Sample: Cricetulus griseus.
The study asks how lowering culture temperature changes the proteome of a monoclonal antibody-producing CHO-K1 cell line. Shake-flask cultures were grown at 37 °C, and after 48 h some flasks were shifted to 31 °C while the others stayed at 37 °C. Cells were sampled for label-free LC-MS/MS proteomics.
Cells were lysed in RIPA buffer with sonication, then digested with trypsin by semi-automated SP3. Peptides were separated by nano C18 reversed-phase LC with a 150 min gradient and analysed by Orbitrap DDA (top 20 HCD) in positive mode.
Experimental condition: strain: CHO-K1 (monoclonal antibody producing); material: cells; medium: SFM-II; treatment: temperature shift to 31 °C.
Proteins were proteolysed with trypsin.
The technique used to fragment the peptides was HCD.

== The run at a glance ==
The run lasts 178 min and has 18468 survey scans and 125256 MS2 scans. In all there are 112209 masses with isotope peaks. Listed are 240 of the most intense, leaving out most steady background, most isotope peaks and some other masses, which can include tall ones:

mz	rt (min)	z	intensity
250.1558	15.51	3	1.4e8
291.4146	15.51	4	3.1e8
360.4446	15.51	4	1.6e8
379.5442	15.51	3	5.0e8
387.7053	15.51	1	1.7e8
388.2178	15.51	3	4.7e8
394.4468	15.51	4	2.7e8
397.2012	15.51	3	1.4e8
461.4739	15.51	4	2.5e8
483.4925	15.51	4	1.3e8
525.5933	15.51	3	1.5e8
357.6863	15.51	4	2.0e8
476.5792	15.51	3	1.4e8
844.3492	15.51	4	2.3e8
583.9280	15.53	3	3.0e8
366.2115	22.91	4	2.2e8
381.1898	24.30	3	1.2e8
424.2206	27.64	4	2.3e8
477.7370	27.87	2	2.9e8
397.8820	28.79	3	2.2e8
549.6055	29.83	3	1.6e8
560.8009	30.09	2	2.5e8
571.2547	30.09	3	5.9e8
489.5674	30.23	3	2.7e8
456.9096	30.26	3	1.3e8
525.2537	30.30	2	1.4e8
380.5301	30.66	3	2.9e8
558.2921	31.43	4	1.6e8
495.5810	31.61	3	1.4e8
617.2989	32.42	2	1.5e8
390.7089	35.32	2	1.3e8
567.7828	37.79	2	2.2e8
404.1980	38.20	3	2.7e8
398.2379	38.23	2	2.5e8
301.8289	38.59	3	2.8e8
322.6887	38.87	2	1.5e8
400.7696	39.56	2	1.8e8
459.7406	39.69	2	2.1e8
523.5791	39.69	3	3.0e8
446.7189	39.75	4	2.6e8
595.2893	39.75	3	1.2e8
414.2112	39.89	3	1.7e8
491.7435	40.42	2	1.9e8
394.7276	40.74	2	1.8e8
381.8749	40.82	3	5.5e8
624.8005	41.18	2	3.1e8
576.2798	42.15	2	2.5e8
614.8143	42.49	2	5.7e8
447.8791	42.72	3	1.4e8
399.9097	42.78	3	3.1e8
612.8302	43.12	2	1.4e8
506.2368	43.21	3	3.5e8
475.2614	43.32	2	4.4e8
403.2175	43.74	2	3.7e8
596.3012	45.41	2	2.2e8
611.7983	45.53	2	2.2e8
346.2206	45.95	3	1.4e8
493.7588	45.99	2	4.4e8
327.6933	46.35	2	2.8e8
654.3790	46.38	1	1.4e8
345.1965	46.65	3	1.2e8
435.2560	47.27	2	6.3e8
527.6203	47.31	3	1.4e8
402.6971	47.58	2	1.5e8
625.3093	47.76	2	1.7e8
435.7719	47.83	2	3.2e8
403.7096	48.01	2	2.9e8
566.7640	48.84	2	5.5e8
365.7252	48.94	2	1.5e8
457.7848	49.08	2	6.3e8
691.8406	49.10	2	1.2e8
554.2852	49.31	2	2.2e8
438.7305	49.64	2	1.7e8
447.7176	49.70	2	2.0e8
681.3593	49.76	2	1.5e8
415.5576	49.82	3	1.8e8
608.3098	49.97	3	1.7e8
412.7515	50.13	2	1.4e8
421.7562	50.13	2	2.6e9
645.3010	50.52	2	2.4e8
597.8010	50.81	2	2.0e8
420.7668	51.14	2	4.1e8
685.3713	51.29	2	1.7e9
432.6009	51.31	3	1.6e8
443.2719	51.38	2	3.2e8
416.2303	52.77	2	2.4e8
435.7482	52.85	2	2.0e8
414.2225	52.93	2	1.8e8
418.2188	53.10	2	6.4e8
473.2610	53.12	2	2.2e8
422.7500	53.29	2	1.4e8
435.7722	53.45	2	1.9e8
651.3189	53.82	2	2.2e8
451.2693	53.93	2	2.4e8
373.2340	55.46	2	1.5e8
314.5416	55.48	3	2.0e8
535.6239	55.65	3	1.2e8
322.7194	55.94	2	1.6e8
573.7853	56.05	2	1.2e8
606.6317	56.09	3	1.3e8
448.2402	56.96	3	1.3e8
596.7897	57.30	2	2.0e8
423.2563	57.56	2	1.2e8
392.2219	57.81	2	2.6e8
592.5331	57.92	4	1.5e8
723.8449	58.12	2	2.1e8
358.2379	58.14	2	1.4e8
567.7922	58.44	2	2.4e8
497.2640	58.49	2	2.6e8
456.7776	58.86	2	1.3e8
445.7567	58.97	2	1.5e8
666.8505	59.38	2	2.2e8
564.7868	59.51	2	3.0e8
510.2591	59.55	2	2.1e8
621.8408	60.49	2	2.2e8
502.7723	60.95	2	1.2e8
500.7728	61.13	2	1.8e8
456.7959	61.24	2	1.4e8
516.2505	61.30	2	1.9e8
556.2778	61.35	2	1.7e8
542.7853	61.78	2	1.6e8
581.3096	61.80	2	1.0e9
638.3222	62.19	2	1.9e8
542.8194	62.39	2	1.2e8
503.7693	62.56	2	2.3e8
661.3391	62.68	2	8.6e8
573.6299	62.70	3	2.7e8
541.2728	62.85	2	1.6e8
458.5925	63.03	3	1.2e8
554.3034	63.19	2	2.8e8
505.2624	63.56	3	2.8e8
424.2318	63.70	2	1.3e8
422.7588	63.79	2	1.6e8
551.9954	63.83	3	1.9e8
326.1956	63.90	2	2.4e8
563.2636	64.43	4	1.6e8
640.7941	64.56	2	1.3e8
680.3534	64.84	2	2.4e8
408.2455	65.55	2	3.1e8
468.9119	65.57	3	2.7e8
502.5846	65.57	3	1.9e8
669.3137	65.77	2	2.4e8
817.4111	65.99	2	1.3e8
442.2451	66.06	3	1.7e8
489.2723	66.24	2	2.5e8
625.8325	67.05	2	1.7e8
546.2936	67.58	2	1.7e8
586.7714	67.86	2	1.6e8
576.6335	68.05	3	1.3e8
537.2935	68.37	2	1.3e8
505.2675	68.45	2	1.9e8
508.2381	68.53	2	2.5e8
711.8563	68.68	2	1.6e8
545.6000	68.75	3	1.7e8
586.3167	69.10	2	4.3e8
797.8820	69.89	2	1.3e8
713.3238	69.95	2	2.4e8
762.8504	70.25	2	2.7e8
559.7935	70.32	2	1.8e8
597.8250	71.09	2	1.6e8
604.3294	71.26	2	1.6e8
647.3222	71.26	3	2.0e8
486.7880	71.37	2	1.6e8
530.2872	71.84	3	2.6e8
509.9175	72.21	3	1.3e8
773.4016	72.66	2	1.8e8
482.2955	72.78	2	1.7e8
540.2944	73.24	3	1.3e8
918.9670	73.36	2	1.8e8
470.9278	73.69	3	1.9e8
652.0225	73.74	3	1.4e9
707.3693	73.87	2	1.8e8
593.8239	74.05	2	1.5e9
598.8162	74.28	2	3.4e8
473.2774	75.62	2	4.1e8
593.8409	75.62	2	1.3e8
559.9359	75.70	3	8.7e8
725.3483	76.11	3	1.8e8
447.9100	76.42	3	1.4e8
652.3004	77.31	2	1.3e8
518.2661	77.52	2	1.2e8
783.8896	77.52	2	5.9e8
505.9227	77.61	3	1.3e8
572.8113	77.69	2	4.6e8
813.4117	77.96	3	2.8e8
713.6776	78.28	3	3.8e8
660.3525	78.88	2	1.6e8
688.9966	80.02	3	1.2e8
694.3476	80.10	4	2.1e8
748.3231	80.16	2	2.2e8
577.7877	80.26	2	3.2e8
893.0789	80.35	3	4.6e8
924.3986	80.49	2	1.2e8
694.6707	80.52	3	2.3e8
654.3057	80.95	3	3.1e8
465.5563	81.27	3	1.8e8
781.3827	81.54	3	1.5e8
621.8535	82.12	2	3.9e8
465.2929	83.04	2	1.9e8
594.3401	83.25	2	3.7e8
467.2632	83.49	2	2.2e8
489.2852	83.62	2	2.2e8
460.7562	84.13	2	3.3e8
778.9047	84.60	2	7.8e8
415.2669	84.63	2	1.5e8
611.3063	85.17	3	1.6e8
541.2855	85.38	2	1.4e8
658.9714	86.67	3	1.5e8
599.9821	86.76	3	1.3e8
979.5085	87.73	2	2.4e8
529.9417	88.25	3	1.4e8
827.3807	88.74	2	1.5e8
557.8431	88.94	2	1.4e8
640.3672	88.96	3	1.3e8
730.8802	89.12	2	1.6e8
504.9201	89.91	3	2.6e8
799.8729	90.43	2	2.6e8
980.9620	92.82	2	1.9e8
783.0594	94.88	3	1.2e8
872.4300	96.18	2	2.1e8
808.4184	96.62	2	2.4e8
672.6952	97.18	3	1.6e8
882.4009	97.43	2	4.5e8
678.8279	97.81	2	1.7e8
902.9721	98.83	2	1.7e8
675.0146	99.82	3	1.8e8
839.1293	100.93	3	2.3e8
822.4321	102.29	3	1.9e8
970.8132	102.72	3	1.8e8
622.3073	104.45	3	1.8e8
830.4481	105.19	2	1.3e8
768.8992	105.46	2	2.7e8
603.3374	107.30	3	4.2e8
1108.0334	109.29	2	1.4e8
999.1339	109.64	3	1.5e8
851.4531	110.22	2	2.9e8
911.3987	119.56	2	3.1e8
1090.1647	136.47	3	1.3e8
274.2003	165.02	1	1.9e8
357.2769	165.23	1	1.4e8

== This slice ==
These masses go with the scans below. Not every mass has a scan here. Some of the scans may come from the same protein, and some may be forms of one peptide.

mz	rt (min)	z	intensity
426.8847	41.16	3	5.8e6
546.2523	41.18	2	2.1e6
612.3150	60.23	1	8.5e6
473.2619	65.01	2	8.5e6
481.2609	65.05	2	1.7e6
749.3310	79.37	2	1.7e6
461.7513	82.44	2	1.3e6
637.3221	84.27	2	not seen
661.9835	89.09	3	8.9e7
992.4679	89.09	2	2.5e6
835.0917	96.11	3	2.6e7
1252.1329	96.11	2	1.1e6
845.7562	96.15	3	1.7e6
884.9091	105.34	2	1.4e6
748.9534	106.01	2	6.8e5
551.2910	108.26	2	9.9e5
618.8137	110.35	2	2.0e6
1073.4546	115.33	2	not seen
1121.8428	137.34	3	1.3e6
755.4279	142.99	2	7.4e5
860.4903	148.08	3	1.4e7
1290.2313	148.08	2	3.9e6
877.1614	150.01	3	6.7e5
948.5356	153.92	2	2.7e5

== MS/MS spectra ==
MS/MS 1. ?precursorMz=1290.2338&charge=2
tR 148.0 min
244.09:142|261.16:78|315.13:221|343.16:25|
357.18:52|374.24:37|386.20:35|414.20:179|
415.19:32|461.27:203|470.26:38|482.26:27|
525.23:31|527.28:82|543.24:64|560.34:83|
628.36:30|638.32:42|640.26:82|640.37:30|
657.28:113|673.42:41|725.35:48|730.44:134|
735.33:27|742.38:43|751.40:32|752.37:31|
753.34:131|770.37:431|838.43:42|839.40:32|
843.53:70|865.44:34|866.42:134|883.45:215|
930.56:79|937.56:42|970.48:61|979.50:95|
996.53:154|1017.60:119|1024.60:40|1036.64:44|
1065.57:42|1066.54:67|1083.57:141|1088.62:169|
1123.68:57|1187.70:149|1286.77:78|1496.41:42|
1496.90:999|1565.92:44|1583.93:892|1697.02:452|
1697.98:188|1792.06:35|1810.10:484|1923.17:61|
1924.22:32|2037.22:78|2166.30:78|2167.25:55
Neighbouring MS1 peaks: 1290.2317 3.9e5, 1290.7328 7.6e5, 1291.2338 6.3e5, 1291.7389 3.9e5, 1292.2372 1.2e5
Peak assignments: 261.16 y3, 374.24 y4, 461.27 y5, 560.34 y6, 673.42 y7, 730.44 y8, 843.53 y9, 930.56 y10, 1017.60 y11, 1088.62 y12, 1187.70 y13, 1286.77 y14, 1496.90 y16, 1583.93 y17, 1697.02 y18, 1810.10 y19, 1923.17 y20, 2037.22 y21, 244.09 b2, 315.13 b3, 414.20 b4, 543.24 b5, 657.28 b6, 770.37 b7, 883.45 b8, 996.53 b9, 1083.57 b10, 1565.92 y17-H2O, 525.23 b5-H2O, 640.26 b6-NH3, 753.34 b7-NH3, 865.44 b8-H2O, 866.42 b8-NH3, 979.50 b9-NH3, 1065.57 b10-H2O, 1066.54 b10-NH3, 386.20 a4, 742.38 a7, 343.16 internal-VEN, 357.18 internal-ENI, 470.26 internal-ENIL
Interpretation: DQAVENILLSPLVVASSLGLVSLGGK - 99%

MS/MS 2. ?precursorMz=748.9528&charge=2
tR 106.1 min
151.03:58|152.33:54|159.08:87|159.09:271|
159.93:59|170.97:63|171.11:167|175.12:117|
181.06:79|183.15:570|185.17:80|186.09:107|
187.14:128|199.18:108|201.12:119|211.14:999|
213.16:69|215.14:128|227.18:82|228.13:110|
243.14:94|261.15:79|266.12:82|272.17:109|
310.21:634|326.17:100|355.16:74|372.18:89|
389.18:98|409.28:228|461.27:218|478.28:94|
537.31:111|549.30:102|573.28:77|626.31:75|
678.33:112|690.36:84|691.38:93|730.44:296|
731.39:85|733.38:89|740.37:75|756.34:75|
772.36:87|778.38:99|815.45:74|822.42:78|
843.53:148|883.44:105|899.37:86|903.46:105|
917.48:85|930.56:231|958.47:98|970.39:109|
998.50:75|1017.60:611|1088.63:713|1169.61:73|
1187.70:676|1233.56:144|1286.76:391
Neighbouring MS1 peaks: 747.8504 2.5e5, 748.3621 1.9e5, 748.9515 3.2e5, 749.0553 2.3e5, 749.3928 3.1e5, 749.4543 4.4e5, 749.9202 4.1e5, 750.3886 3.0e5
Compared with scan 1, this peptide measures about 1082.56 Da lighter. Shared peaks include scan 1's y5, y8, y9, y10, y11, y12, y13 and y14.
Peak assignments: 261.15 y3, 461.27 y5, 730.44 y8, 843.53 y9, 930.56 y10, 1017.60 y11, 1088.63 y12, 1187.70 y13, 1286.76 y14, 211.14 b2, 310.21 b3, 409.28 b4, 183.15 a2, 159.08 internal-AS, 171.11 internal-VA, 185.17 internal-LV-CO, 201.12 internal-SL, 213.16 internal-LV, 228.13 internal-LGG
Interpretation: PLVVASSLGLVSLGGK - 99%

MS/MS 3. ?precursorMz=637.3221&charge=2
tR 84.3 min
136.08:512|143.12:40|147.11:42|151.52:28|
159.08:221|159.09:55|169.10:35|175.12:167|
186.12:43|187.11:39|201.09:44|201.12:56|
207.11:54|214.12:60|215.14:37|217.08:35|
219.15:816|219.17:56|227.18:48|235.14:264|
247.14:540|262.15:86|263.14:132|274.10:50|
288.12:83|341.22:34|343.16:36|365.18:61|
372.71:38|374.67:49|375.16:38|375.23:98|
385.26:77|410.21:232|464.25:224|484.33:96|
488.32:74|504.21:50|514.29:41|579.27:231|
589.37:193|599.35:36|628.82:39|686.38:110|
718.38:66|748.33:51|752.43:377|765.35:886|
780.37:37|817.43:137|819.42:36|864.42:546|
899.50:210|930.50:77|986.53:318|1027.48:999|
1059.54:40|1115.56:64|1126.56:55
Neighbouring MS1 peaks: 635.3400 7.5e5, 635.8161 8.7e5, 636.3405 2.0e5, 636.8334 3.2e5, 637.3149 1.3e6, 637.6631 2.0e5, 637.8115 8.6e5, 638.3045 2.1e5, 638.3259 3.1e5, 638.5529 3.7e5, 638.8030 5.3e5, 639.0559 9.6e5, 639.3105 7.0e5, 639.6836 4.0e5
Peak assignments: 175.12 y1, 262.15 y2, 375.23 y3, 488.32 y4, 589.37 y5, 752.43 y6, 899.50 y7, 986.53 y8, 1115.56 y9, 159.08 b2, 288.12 b3, 504.21 b5-H2O, 274.10 internal-GES, 136.08 immonium Y
Interpretation: TGESFYTIISR - 99%

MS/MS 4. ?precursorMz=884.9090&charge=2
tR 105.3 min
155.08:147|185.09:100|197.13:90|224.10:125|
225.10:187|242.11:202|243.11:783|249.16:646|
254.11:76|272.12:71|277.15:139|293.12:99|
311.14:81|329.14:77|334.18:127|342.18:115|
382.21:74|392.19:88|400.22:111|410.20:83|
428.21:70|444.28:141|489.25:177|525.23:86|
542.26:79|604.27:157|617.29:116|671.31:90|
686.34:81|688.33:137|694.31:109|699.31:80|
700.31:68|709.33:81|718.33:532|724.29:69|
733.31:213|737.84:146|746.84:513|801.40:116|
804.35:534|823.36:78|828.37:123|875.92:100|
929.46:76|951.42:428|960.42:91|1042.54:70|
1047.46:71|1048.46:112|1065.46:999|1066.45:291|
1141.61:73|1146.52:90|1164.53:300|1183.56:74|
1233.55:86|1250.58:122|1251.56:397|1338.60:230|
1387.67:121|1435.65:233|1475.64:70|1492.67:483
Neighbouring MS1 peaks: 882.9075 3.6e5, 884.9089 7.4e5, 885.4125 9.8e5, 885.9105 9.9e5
Peak assignments: 243.11 y2, 342.18 y3, 489.25 y4, 604.27 y5, 733.31 y6, 804.35 y7, 951.42 y8, 1065.46 y9, 1164.53 y10, 1251.56 y11, 1338.60 y12, 1435.65 y13, 718.33 y13 2+, 1492.67 y14, 746.84 y14 2+, 828.37 y15 2+, 277.15 b2, 334.18 b3, 225.10 y2-H2O, 1047.46 y9-H2O, 1146.52 y10-H2O, 1233.55 y11-H2O, 709.33 y13-H2O 2+, 1475.64 y14-NH3, 737.84 y14-H2O 2+, 686.34 b7-H2O, 249.16 a2, 155.08 internal-GP, 185.09 internal-PS, 224.10 internal-GPS-H2O, 242.11 internal-GPS, 254.11 internal-PSS-H2O, 272.12 internal-PSS, 329.14 internal-GPSS
Interpretation: LYGPSSVNFAEDFVHS - 99%

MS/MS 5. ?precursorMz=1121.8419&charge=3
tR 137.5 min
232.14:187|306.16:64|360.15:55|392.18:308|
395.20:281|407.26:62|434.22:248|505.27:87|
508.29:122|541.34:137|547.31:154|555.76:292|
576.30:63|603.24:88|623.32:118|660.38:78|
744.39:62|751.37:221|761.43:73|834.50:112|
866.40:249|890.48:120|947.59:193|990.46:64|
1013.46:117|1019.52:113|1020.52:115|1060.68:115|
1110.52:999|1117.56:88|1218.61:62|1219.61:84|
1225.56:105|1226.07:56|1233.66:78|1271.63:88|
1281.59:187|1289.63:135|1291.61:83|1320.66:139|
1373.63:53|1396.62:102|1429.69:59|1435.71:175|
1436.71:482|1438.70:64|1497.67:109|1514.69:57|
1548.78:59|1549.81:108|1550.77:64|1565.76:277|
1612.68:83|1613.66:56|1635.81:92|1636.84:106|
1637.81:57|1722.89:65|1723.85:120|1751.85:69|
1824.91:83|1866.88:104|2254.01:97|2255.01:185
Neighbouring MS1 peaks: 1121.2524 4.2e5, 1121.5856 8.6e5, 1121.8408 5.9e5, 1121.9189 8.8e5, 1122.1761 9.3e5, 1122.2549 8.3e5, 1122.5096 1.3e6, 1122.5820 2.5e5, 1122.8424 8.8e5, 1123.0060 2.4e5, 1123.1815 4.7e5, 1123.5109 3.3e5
Peak assignments: 232.14 y2, 395.20 y3, 508.29 y4, 623.32 y5, 751.37 y6, 866.40 y7, 1013.46 y8, 1110.52 y9, 555.76 y9 2+, 1281.59 y11, 1396.62 y12, 1497.67 y13, 1612.68 y14, 392.18 b3, 505.27 b4, 576.30 b5, 1117.56 b10, 1218.61 b11, 1289.63 b12, 1436.71 b13, 1565.76 b14, 1751.85 b15, 1866.88 b16, 2254.01 b20, 744.39 b7-H2O, 1271.63 b12-H2O, 1723.85 a15, 360.15 internal-PFD, 603.24 internal-PFDQD, 1219.61 b11 13C, 2255.01 b20 13C
Interpretation: DLYLASVFHATAFEWDTDGNPFDQDIYGR - 99%
Looks chimeric with: AILKDPPVILYDEATSSLDSITEETILGAMR (3+), giving 306.16 y2, 434.22 y4, 541.34 b5, 660.38 y6, 890.48 y8, 947.59 b9, 1019.52 y9, 1060.68 b10, 1233.66 y11, 1435.71 y13, 1635.81 y15

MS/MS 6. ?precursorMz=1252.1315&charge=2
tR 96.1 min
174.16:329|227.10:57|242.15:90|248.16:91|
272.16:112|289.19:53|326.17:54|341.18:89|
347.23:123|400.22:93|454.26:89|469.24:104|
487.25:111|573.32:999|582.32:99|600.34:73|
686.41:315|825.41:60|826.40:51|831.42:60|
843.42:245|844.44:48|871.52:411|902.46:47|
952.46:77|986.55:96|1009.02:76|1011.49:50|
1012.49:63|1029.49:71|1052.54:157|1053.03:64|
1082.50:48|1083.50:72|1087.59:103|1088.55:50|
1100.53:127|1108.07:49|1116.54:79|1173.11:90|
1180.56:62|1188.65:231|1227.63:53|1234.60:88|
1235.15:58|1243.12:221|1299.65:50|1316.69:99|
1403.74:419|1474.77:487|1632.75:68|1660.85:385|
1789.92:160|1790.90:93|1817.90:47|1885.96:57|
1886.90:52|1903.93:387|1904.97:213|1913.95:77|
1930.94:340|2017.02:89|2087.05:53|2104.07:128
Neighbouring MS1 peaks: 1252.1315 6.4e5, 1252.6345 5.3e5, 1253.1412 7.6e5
Peak assignments: 248.16 y2, 347.23 y3, 573.32 y5, 686.41 y6, 871.52 y8, 986.55 y9, 1087.59 y10, 1188.65 y11, 1316.69 y12, 1403.74 y13, 1474.77 y14, 1660.85 y15, 1789.92 y16, 1903.93 y17, 952.46 y17 2+, 2017.02 y18, 1009.02 y18 2+, 2104.07 y19, 1052.54 y19 2+, 1173.11 y21 2+, 272.16 b3, 400.22 b4, 487.25 b5, 600.34 b6, 843.42 b8, 1029.49 b9, 1100.53 b10, 1632.75 b15, 1930.94 b18, 1885.96 y17-H2O, 1886.90 y17-NH3, 2087.05 y19-NH3, 1108.07 y20-NH3 2+, 469.24 b5-H2O, 582.32 b6-H2O, 825.41 b8-H2O, 826.40 b8-NH3, 1011.49 b9-H2O, 1012.49 b9-NH3, 1083.50 b10-NH3, 1913.95 b18-NH3, 1243.12 precursor-H2O 2+, 227.10 internal-PE, 242.15 internal-LQ, 326.17 internal-PEV
Interpretation: SALQSINEWASQTTDGKLPEVTK - 99%

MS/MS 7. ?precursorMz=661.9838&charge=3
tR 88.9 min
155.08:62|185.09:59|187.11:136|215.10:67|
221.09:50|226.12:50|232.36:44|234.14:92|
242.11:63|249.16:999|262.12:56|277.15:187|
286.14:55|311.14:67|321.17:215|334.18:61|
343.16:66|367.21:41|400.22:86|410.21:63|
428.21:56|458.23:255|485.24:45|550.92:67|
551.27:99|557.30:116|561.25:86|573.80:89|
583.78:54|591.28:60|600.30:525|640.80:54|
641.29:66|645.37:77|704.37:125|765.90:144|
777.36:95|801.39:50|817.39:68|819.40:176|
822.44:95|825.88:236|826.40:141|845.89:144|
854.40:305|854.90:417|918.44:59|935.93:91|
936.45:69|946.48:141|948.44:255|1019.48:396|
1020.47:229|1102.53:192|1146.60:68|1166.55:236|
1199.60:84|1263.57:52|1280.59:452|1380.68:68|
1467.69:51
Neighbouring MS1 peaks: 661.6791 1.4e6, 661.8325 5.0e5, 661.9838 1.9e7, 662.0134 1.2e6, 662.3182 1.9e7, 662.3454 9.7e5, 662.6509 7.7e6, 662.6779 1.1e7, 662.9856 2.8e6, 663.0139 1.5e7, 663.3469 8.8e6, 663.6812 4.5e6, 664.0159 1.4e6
Against scan 4, the neutral mass is about 215.13 Da heavier. Recurring here: that scan's b2 and b3. Shifted by that mass: that scan's y2 to 458.23 (y4 here), y3 to 557.30 (y5 here), y5 to 819.40 (y7 here), y6 to 948.44 (y8 here), y7 to 1019.48 (y9 here).
Peak assignments: 234.14 y2, 321.17 y3, 458.23 y4, 557.30 y5, 819.40 y7, 410.21 y7 2+, 948.44 y8, 1019.48 y9, 1166.55 y10, 583.78 y10 2+, 640.80 y11 2+, 777.36 y14 2+, 825.88 y15 2+, 854.40 y16 2+, 935.93 y17 2+, 277.15 b2, 334.18 b3, 704.37 b7, 1280.59 b12, 817.39 y15-NH3 2+, 845.89 y16-NH3 2+, 801.39 b8-NH3, 1263.57 b12-NH3, 249.16 a2, 155.08 internal-GP, 185.09 internal-PS, 187.11 internal-SV, 221.09 internal-YG, 242.11 internal-GPS, 262.12 internal-NF, 485.24 internal-PSSVN, 854.90 y16 2+ 13C
Interpretation: LYGPSSVNFAEDFVHSSK - 99%

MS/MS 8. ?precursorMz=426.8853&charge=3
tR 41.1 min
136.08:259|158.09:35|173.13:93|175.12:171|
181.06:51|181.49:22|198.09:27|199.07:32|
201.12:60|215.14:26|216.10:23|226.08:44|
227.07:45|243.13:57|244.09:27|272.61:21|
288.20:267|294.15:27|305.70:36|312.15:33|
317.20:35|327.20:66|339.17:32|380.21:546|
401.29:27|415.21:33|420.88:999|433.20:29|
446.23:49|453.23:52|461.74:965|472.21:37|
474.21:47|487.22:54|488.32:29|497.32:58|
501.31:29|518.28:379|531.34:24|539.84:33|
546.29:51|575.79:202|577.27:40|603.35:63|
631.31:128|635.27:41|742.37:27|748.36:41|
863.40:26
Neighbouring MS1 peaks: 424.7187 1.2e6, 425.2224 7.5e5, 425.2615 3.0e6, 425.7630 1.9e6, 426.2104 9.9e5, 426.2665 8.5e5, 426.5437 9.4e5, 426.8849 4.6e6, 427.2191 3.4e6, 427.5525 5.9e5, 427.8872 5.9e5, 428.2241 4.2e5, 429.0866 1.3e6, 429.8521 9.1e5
Peak assignments: 175.12 y1, 288.20 y2, 546.29 y4, 380.21 y6 2+, 461.74 y7 2+, 518.28 y8 2+, 575.79 y9 2+, 244.09 b2, 158.09 y1-NH3, 742.37 y6-NH3, 453.23 y7-NH3 2+, 226.08 b2-H2O, 227.07 b2-NH3, 339.17 b3-H2O, 487.22 b8-H2O 2+, 216.10 a2, 420.88 precursor-H2O 3+, 215.14 internal-EL-CO, 243.13 internal-EL, 472.21 internal-GREE, 136.08 immonium Y
Interpretation: QDIYGREELR - 99%

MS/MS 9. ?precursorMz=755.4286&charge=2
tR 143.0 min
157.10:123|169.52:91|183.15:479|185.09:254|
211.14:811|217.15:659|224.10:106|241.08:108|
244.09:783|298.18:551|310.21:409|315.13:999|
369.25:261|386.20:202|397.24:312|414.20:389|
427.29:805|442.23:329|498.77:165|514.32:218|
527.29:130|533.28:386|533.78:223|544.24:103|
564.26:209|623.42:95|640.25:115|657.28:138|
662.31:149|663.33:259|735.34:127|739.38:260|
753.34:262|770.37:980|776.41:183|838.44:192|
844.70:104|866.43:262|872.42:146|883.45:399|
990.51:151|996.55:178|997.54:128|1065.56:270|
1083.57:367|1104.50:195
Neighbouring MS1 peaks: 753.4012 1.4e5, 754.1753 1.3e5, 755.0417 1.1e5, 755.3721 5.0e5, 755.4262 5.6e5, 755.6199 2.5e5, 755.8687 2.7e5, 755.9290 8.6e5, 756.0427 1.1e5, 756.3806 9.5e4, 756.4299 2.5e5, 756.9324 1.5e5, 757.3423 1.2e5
Relative to scan 1, this peptide measures about 1069.61 Da lighter. Shared peaks include that scan's b2, b3, b4, b6, b7, b8 and b10. Shifted by that mass: scan 1's y14 to 217.15 (y2 here), y16 to 427.29 (y4 here), y17 to 514.32 (y5 here).
Peak assignments: 217.15 y2, 427.29 y4, 514.32 y5, 244.09 b2, 315.13 b3, 414.20 b4, 657.28 b6, 770.37 b7, 883.45 b8, 1083.57 b10, 640.25 b6-NH3, 753.34 b7-NH3, 866.43 b8-NH3, 1065.56 b10-H2O, 386.20 a4, 157.10 internal-SP-CO, 183.15 internal-PL-CO, 185.09 internal-SP, 211.14 internal-PL, 298.18 internal-LSP, 310.21 internal-PLV, 397.24 internal-SPLV
Interpretation: DQAVENILLSPLVV - 99%

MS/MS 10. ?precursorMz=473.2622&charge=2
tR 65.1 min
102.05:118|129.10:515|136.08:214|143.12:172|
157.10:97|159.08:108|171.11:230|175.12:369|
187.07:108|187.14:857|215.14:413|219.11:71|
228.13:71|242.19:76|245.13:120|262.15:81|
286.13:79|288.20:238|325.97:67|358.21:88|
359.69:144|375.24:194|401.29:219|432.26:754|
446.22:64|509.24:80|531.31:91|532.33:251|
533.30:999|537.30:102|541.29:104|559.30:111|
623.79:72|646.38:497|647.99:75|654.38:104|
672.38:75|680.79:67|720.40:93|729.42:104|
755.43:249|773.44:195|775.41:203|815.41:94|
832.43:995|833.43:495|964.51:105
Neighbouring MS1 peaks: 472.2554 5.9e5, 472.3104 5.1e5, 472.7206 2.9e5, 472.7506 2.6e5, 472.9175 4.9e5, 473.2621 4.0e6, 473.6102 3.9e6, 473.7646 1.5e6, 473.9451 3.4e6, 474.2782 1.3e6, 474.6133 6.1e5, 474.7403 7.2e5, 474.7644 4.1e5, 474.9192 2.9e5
Peak assignments: 175.12 y1, 288.20 y2, 401.29 y3, 532.33 y4, 646.38 y5, 775.41 y6, 832.43 y7, 171.11 b2, 815.41 y7-NH3, 143.12 a2, 102.05 immonium E
Interpretation: LGENMILR - 99%
Looks chimeric with: TLLKDTTLTGLSR (3+), giving 215.14 b2, 262.15 y2, 375.24 y3, 432.26 y4, 533.30 y5, 773.44 b7

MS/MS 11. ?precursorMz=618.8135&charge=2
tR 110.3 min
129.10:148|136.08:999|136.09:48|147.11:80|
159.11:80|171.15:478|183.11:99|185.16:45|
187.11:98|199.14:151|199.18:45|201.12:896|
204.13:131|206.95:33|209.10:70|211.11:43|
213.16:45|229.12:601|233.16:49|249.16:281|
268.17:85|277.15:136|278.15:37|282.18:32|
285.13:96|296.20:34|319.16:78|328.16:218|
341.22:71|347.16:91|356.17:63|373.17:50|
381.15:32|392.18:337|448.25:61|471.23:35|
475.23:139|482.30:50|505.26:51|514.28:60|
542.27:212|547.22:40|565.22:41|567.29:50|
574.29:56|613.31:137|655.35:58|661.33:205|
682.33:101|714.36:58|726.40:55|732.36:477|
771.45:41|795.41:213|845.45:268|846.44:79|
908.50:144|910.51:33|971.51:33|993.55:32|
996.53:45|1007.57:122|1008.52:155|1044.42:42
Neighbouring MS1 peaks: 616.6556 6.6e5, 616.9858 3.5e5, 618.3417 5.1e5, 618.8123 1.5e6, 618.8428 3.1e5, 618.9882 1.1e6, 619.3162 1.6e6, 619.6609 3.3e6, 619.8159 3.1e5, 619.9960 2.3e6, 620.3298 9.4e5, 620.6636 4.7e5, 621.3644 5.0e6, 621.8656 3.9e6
Peak assignments: 328.16 y3, 475.23 y4, 574.29 y5, 661.33 y6, 732.36 y7, 845.45 y8, 1008.52 y9, 229.12 b2, 392.18 b3, 505.26 b4, 714.36 y7-H2O, 211.11 b2-H2O, 201.12 a2, 159.11 internal-SV-CO, 187.11 internal-SV, 209.10 internal-HA, 249.16 internal-LY-CO, 277.15 internal-LY, 285.13 internal-FH, 356.17 internal-FHA, 471.23 internal-SVFH, 136.08 immonium Y
Interpretation: DLYLASVFHAT - 99%

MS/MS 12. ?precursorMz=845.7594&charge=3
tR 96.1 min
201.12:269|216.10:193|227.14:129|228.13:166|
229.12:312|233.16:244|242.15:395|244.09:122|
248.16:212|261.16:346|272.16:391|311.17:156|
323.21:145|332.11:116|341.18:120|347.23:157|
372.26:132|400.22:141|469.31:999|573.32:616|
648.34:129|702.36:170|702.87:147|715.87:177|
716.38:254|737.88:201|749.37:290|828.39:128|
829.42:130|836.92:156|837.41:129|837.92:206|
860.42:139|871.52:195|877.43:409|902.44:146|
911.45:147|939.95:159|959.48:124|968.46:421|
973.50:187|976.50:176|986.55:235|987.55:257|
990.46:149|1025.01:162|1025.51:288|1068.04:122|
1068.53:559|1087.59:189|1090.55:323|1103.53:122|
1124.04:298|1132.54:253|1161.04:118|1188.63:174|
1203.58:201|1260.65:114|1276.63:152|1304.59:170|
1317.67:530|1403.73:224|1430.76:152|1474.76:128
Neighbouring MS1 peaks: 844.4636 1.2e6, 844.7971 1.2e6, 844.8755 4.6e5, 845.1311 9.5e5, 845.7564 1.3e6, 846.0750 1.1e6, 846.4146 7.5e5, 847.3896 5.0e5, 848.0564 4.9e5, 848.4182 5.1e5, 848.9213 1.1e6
Relative to scan 6, this peptide measures about 32.01 Da heavier. Shared peaks include scan 6's y3, y5, y8, y9, y10, y11, y13 and y14. Moved by the same mass, divided by the ion's charge: that scan's b10 to 1132.54, y17 2+ to 968.46, y18 2+ to 1025.01, y19 2+ to 1068.53.
Peak assignments: 248.16 y2, 347.23 y3, 573.32 y5, 871.52 y8, 986.55 y9, 1087.59 y10, 1188.63 y11, 1403.73 y13, 702.36 y13 2+, 1474.76 y14, 737.88 y14 2+, 911.45 y16 2+, 968.46 y17 2+, 1025.01 y18 2+, 1068.53 y19 2+, 272.16 b3, 400.22 b4, 1132.54 b10, 837.92 y15-H2O 2+, 902.44 y16-H2O 2+, 959.48 y17-H2O 2+, 1124.04 y20-NH3 2+, 987.55 y9 13C, 1025.51 y18 2+ 13C
Interpretation: SALQSINEW(diox)ASQTTDGKLPEVTK - 85%; or anything else - 15%

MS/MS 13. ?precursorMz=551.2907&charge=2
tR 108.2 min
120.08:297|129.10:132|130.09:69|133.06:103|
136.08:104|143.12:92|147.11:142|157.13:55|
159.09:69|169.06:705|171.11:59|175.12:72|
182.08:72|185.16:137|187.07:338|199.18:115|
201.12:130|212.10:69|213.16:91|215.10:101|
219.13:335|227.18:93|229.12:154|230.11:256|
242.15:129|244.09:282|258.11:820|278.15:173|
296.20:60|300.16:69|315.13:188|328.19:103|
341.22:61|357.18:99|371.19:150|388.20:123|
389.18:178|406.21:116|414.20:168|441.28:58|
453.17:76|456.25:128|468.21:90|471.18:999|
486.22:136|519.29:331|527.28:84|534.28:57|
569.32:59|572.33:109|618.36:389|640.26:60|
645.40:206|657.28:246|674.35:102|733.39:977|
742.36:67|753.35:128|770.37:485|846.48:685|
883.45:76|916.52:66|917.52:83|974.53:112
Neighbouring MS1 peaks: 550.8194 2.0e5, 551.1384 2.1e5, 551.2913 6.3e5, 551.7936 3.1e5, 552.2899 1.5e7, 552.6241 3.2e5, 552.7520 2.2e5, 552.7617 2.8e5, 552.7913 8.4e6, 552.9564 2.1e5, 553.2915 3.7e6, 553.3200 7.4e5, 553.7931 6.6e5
Relative to scan 9, the neutral mass is about 408.28 Da lighter. The peaks in common include scan 9's b2, b3, b4, b6, b7 and b8.
Peak assignments: 219.13 y2, 244.09 b2, 315.13 b3, 414.20 b4, 657.28 b6, 770.37 b7, 883.45 b8, 201.12 y2-H2O, 640.26 b6-NH3
Interpretation: DQAVENILLS - 99%

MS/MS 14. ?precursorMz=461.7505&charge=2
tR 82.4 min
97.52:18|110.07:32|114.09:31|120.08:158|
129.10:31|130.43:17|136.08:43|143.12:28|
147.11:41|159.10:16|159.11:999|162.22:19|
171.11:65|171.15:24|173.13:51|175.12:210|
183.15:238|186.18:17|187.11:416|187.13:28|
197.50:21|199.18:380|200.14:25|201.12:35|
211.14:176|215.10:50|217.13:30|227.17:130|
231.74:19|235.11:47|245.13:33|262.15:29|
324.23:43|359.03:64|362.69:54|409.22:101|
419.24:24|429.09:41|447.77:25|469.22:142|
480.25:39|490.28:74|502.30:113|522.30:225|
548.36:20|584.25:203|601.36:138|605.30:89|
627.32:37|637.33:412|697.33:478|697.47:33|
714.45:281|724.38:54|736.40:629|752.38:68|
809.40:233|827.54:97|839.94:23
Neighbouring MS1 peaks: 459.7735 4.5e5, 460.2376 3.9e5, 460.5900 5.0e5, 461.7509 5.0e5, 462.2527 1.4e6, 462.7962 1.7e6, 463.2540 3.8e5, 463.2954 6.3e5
Peak assignments: 175.12 y1, 262.15 y2, 409.22 y3, 522.30 y4, 637.33 y5, 736.40 y6, 187.11 b2, 245.13 y2-NH3, 159.11 a2, 215.10 internal-VD, 235.11 internal-FS, 120.08 immonium F
Interpretation: SVVDLFSR - 99%
Looks chimeric with: IGFDAIMR (2+), giving 171.11 b2, 419.24 y3, 490.28 y4, 605.30 y5, 752.38 y6, 809.40 y7

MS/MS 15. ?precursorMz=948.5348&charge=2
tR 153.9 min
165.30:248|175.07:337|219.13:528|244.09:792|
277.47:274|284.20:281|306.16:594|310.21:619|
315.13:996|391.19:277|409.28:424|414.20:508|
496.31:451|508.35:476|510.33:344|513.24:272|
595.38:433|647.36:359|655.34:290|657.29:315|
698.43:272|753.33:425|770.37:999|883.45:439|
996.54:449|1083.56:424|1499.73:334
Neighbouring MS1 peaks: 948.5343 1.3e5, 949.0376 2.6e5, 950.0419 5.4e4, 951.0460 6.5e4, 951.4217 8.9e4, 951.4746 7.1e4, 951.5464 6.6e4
Relative to scan 9, this peptide measures about 386.21 Da heavier. Recurring here: that scan's b2, b3, b4, b6, b7, b8 and b10.
Peak assignments: 219.13 y2, 306.16 y3, 244.09 b2, 315.13 b3, 414.20 b4, 657.29 b6, 770.37 b7, 883.45 b8, 996.54 b9, 1083.56 b10, 698.43 y7-H2O, 753.33 b7-NH3, 175.07 internal-SS, 310.21 internal-PLV, 409.28 internal-PLVV, 508.35 internal-PLVVV, 595.38 internal-PLVVVS
Interpretation: DQAVENILLSPLVVVSSL - 99%

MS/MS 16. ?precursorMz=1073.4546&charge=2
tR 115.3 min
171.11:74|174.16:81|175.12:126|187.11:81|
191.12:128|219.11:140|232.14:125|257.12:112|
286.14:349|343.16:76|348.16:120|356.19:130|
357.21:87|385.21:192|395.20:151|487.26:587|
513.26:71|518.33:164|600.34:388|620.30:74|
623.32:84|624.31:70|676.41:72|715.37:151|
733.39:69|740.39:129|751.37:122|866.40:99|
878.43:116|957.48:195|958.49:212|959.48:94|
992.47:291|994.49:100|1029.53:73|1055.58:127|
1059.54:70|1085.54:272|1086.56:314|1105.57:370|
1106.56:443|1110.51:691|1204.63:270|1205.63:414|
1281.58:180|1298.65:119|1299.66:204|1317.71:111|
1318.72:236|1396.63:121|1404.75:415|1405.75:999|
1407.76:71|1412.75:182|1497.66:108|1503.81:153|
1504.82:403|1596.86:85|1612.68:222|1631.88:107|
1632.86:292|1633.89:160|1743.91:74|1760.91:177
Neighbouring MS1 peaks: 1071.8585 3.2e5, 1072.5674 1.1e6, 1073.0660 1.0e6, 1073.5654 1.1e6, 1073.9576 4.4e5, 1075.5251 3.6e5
Compared with scan 5, this peptide measures about 1217.61 Da lighter. The peaks in common include scan 5's y5, y6, y7, y9, y11, y12, y13 and y14. Moved by the same mass: scan 5's b14 to 348.16 (b3 here).
Peak assignments: 175.12 y1, 232.14 y2, 395.20 y3, 623.32 y5, 751.37 y6, 866.40 y7, 1110.51 y9, 1281.58 y11, 1396.63 y12, 1497.66 y13, 1612.68 y14, 219.11 b2, 348.16 b3, 191.12 a2
Interpretation: AFEWDTDGNPFDQDIYGR - 99%

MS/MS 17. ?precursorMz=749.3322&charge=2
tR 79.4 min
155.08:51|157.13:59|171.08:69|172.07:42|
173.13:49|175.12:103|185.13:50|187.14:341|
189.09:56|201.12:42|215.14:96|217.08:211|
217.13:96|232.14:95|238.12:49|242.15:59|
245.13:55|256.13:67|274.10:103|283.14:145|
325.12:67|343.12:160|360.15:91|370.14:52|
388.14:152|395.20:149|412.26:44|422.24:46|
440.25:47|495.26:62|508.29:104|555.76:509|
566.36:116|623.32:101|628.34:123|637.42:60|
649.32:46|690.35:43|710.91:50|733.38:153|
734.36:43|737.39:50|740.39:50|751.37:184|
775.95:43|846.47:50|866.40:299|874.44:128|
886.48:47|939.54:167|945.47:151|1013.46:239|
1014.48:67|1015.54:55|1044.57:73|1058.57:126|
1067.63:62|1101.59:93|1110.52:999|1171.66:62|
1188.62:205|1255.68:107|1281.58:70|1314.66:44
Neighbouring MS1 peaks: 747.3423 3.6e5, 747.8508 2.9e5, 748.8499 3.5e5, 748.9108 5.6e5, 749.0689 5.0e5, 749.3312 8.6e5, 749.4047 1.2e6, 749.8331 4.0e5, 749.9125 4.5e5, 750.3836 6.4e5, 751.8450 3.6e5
Against scan 16, this peptide measures about 648.24 Da lighter. The peaks in common include scan 16's y1, y2, y3, y5, y6, y7, y9 and y11.
Peak assignments: 175.12 y1, 232.14 y2, 395.20 y3, 508.29 y4, 623.32 y5, 751.37 y6, 866.40 y7, 1013.46 y8, 1110.52 y9, 555.76 y9 2+, 1281.58 y11, 217.08 b2, 274.10 b3, 388.14 b4, 370.14 b4-H2O, 189.09 a2, 360.15 a4, 172.07 internal-GN, 217.13 internal-PF-CO, 245.13 internal-PF
Interpretation: TDGNPFDQDIYGR - 99%

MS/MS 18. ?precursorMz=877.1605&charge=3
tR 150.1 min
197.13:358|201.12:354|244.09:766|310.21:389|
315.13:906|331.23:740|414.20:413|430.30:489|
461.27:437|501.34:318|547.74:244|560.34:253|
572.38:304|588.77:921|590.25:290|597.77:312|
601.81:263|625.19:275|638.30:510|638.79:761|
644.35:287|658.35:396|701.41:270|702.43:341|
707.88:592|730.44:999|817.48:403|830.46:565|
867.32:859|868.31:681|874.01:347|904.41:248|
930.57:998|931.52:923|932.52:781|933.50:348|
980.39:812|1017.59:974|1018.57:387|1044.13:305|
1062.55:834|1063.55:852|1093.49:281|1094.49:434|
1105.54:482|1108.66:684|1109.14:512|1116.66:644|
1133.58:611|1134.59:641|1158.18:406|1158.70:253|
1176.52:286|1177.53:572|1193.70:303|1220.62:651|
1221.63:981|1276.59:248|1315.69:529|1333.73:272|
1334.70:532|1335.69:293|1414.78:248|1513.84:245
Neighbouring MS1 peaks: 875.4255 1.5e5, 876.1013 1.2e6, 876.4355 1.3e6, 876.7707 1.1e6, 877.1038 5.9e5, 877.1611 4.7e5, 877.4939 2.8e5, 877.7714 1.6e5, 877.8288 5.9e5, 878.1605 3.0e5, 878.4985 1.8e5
Peak assignments: nothing assigned
Interpretation: no confident match

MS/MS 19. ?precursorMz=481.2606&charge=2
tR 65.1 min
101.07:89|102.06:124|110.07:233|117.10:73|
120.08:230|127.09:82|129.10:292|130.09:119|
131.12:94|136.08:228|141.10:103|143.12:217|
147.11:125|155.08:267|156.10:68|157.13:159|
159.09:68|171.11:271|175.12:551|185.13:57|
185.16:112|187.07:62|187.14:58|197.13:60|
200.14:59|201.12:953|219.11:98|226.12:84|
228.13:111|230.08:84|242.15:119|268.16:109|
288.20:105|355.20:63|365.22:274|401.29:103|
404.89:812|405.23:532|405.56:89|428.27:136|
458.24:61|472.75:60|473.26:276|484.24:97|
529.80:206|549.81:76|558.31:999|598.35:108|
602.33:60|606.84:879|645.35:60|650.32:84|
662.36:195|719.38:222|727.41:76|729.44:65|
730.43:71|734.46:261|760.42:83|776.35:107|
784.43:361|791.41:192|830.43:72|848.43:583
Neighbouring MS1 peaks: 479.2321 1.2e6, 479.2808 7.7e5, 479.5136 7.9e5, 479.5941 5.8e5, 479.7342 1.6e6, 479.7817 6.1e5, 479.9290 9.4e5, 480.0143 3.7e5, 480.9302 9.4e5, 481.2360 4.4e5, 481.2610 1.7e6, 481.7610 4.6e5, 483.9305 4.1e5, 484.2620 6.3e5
Relative to scan 10, the neutral mass is about 16.00 Da heavier. Recurring here: that scan's b2, y1, y2 and y3. Moved by the same mass: that scan's y5 to 662.36, y6 to 791.41, y7 to 848.43.
Peak assignments: 175.12 y1, 288.20 y2, 401.29 y3, 662.36 y5, 791.41 y6, 848.43 y7, 171.11 b2, 727.41 y6-CH4SO, 784.43 y7-CH4SO, 830.43 y7-H2O, 143.12 a2, 472.75 precursor-NH3 2+, 102.06 immonium E
Interpretation: LGENM(ox)ILR - 99%

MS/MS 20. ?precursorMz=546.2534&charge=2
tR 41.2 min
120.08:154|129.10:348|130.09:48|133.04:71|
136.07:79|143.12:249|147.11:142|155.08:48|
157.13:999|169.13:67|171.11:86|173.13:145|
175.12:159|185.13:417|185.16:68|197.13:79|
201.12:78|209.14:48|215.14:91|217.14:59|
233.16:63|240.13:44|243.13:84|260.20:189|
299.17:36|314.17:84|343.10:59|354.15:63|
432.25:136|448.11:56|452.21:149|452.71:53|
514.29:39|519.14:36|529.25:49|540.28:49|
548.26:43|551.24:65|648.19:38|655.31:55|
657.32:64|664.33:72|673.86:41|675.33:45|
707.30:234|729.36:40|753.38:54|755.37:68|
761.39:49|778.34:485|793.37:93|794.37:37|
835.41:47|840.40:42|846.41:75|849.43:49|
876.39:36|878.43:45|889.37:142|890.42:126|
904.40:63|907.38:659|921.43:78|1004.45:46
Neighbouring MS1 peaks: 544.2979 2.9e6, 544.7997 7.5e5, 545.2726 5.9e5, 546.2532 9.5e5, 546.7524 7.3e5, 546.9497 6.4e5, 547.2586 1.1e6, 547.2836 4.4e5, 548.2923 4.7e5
Peak assignments: 147.11 y1, 260.20 y2, 432.25 y4, 707.30 y6, 354.15 y6 2+, 778.34 y7, 907.38 y8, 185.13 b2, 314.17 b3, 129.10 y1-H2O, 130.09 y1-NH3, 889.37 y8-H2O, 157.13 a2, 215.14 internal-LE-CO, 243.13 internal-LE, 448.11 internal-C(cam)DGD, 133.04 immonium C(cam)
Interpretation: ALEAC(cam)DGDLK - 99%

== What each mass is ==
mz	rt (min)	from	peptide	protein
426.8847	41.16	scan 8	QDIYGREELR	Serpin H1 (G3IDD4)
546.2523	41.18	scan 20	ALEAC(cam)DGDLK	Tsfm
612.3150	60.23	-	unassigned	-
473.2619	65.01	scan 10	LGENMILR	Tsfm
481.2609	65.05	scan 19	LGENM(ox)ILR	Tsfm
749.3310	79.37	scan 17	TDGNPFDQDIYGR	Serpin H1 (G3IDD4)
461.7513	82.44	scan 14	SVVDLFSR	N-acetyltransferase family 8 member 7 (G3HYC0)
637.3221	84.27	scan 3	TGESFYTIISR	N-acetyltransferase family 8 member 7 (G3HYC0)
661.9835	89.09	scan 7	LYGPSSVNFAEDFVHSSK	Serpin H1 (G3IDD4)
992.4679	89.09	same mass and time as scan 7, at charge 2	LYGPSSVNFAEDFVHSSK	Serpin H1 (G3IDD4)
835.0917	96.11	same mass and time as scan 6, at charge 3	SALQSINEWASQTTDGKLPEVTK	Serpin H1 (G3IDD4)
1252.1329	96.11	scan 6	SALQSINEWASQTTDGKLPEVTK	Serpin H1 (G3IDD4)
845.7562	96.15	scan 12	SALQSINEW(diox)ASQTTDGKLPEVTK	Serpin H1 (G3IDD4)
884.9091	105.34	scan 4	LYGPSSVNFAEDFVHS	Serpin H1 (G3IDD4)
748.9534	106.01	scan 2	PLVVASSLGLVSLGGK	Serpin H1 (G3IDD4)
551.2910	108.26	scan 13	DQAVENILLS	Serpin H1 (G3IDD4)
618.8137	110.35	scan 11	DLYLASVFHAT	Serpin H1 (G3IDD4)
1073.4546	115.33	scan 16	AFEWDTDGNPFDQDIYGR	Serpin H1 (G3IDD4)
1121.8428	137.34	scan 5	DLYLASVFHATAFEWDTDGNPFDQDIYGR	Serpin H1 (G3IDD4)
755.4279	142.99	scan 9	DQAVENILLSPLVV	Serpin H1 (G3IDD4)
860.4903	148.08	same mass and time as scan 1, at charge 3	DQAVENILLSPLVVASSLGLVSLGGK	Serpin H1 (G3IDD4)
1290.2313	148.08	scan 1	DQAVENILLSPLVVASSLGLVSLGGK	Serpin H1 (G3IDD4)
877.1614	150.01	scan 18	unassigned	-
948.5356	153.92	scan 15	DQAVENILLSPLVVVSSL	a variant or close relative of Serpin H1 (G3IDD4)

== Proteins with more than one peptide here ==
- Scans 1, 2, 4, 5, 6, 7, 8, 9, 11, 12, 13, 15, 16 and 17: 13 peptides of Serpin H1 (I79_021710, G3IDD4) or of its close relatives.
- Scans 3 and 14: 2 peptides of N-acetyltransferase family 8 member 7 (LOC100767690, G3HYC0). These scans cover residues 16-23 and 196-206 of its 227 residues.
- Scans 10, 19 and 20: 2 peptides of Elongation factor Ts, mitochondrial (Tsfm, G3HW62). These scans cover residues 66-75 and 192-199 of its 326 residues.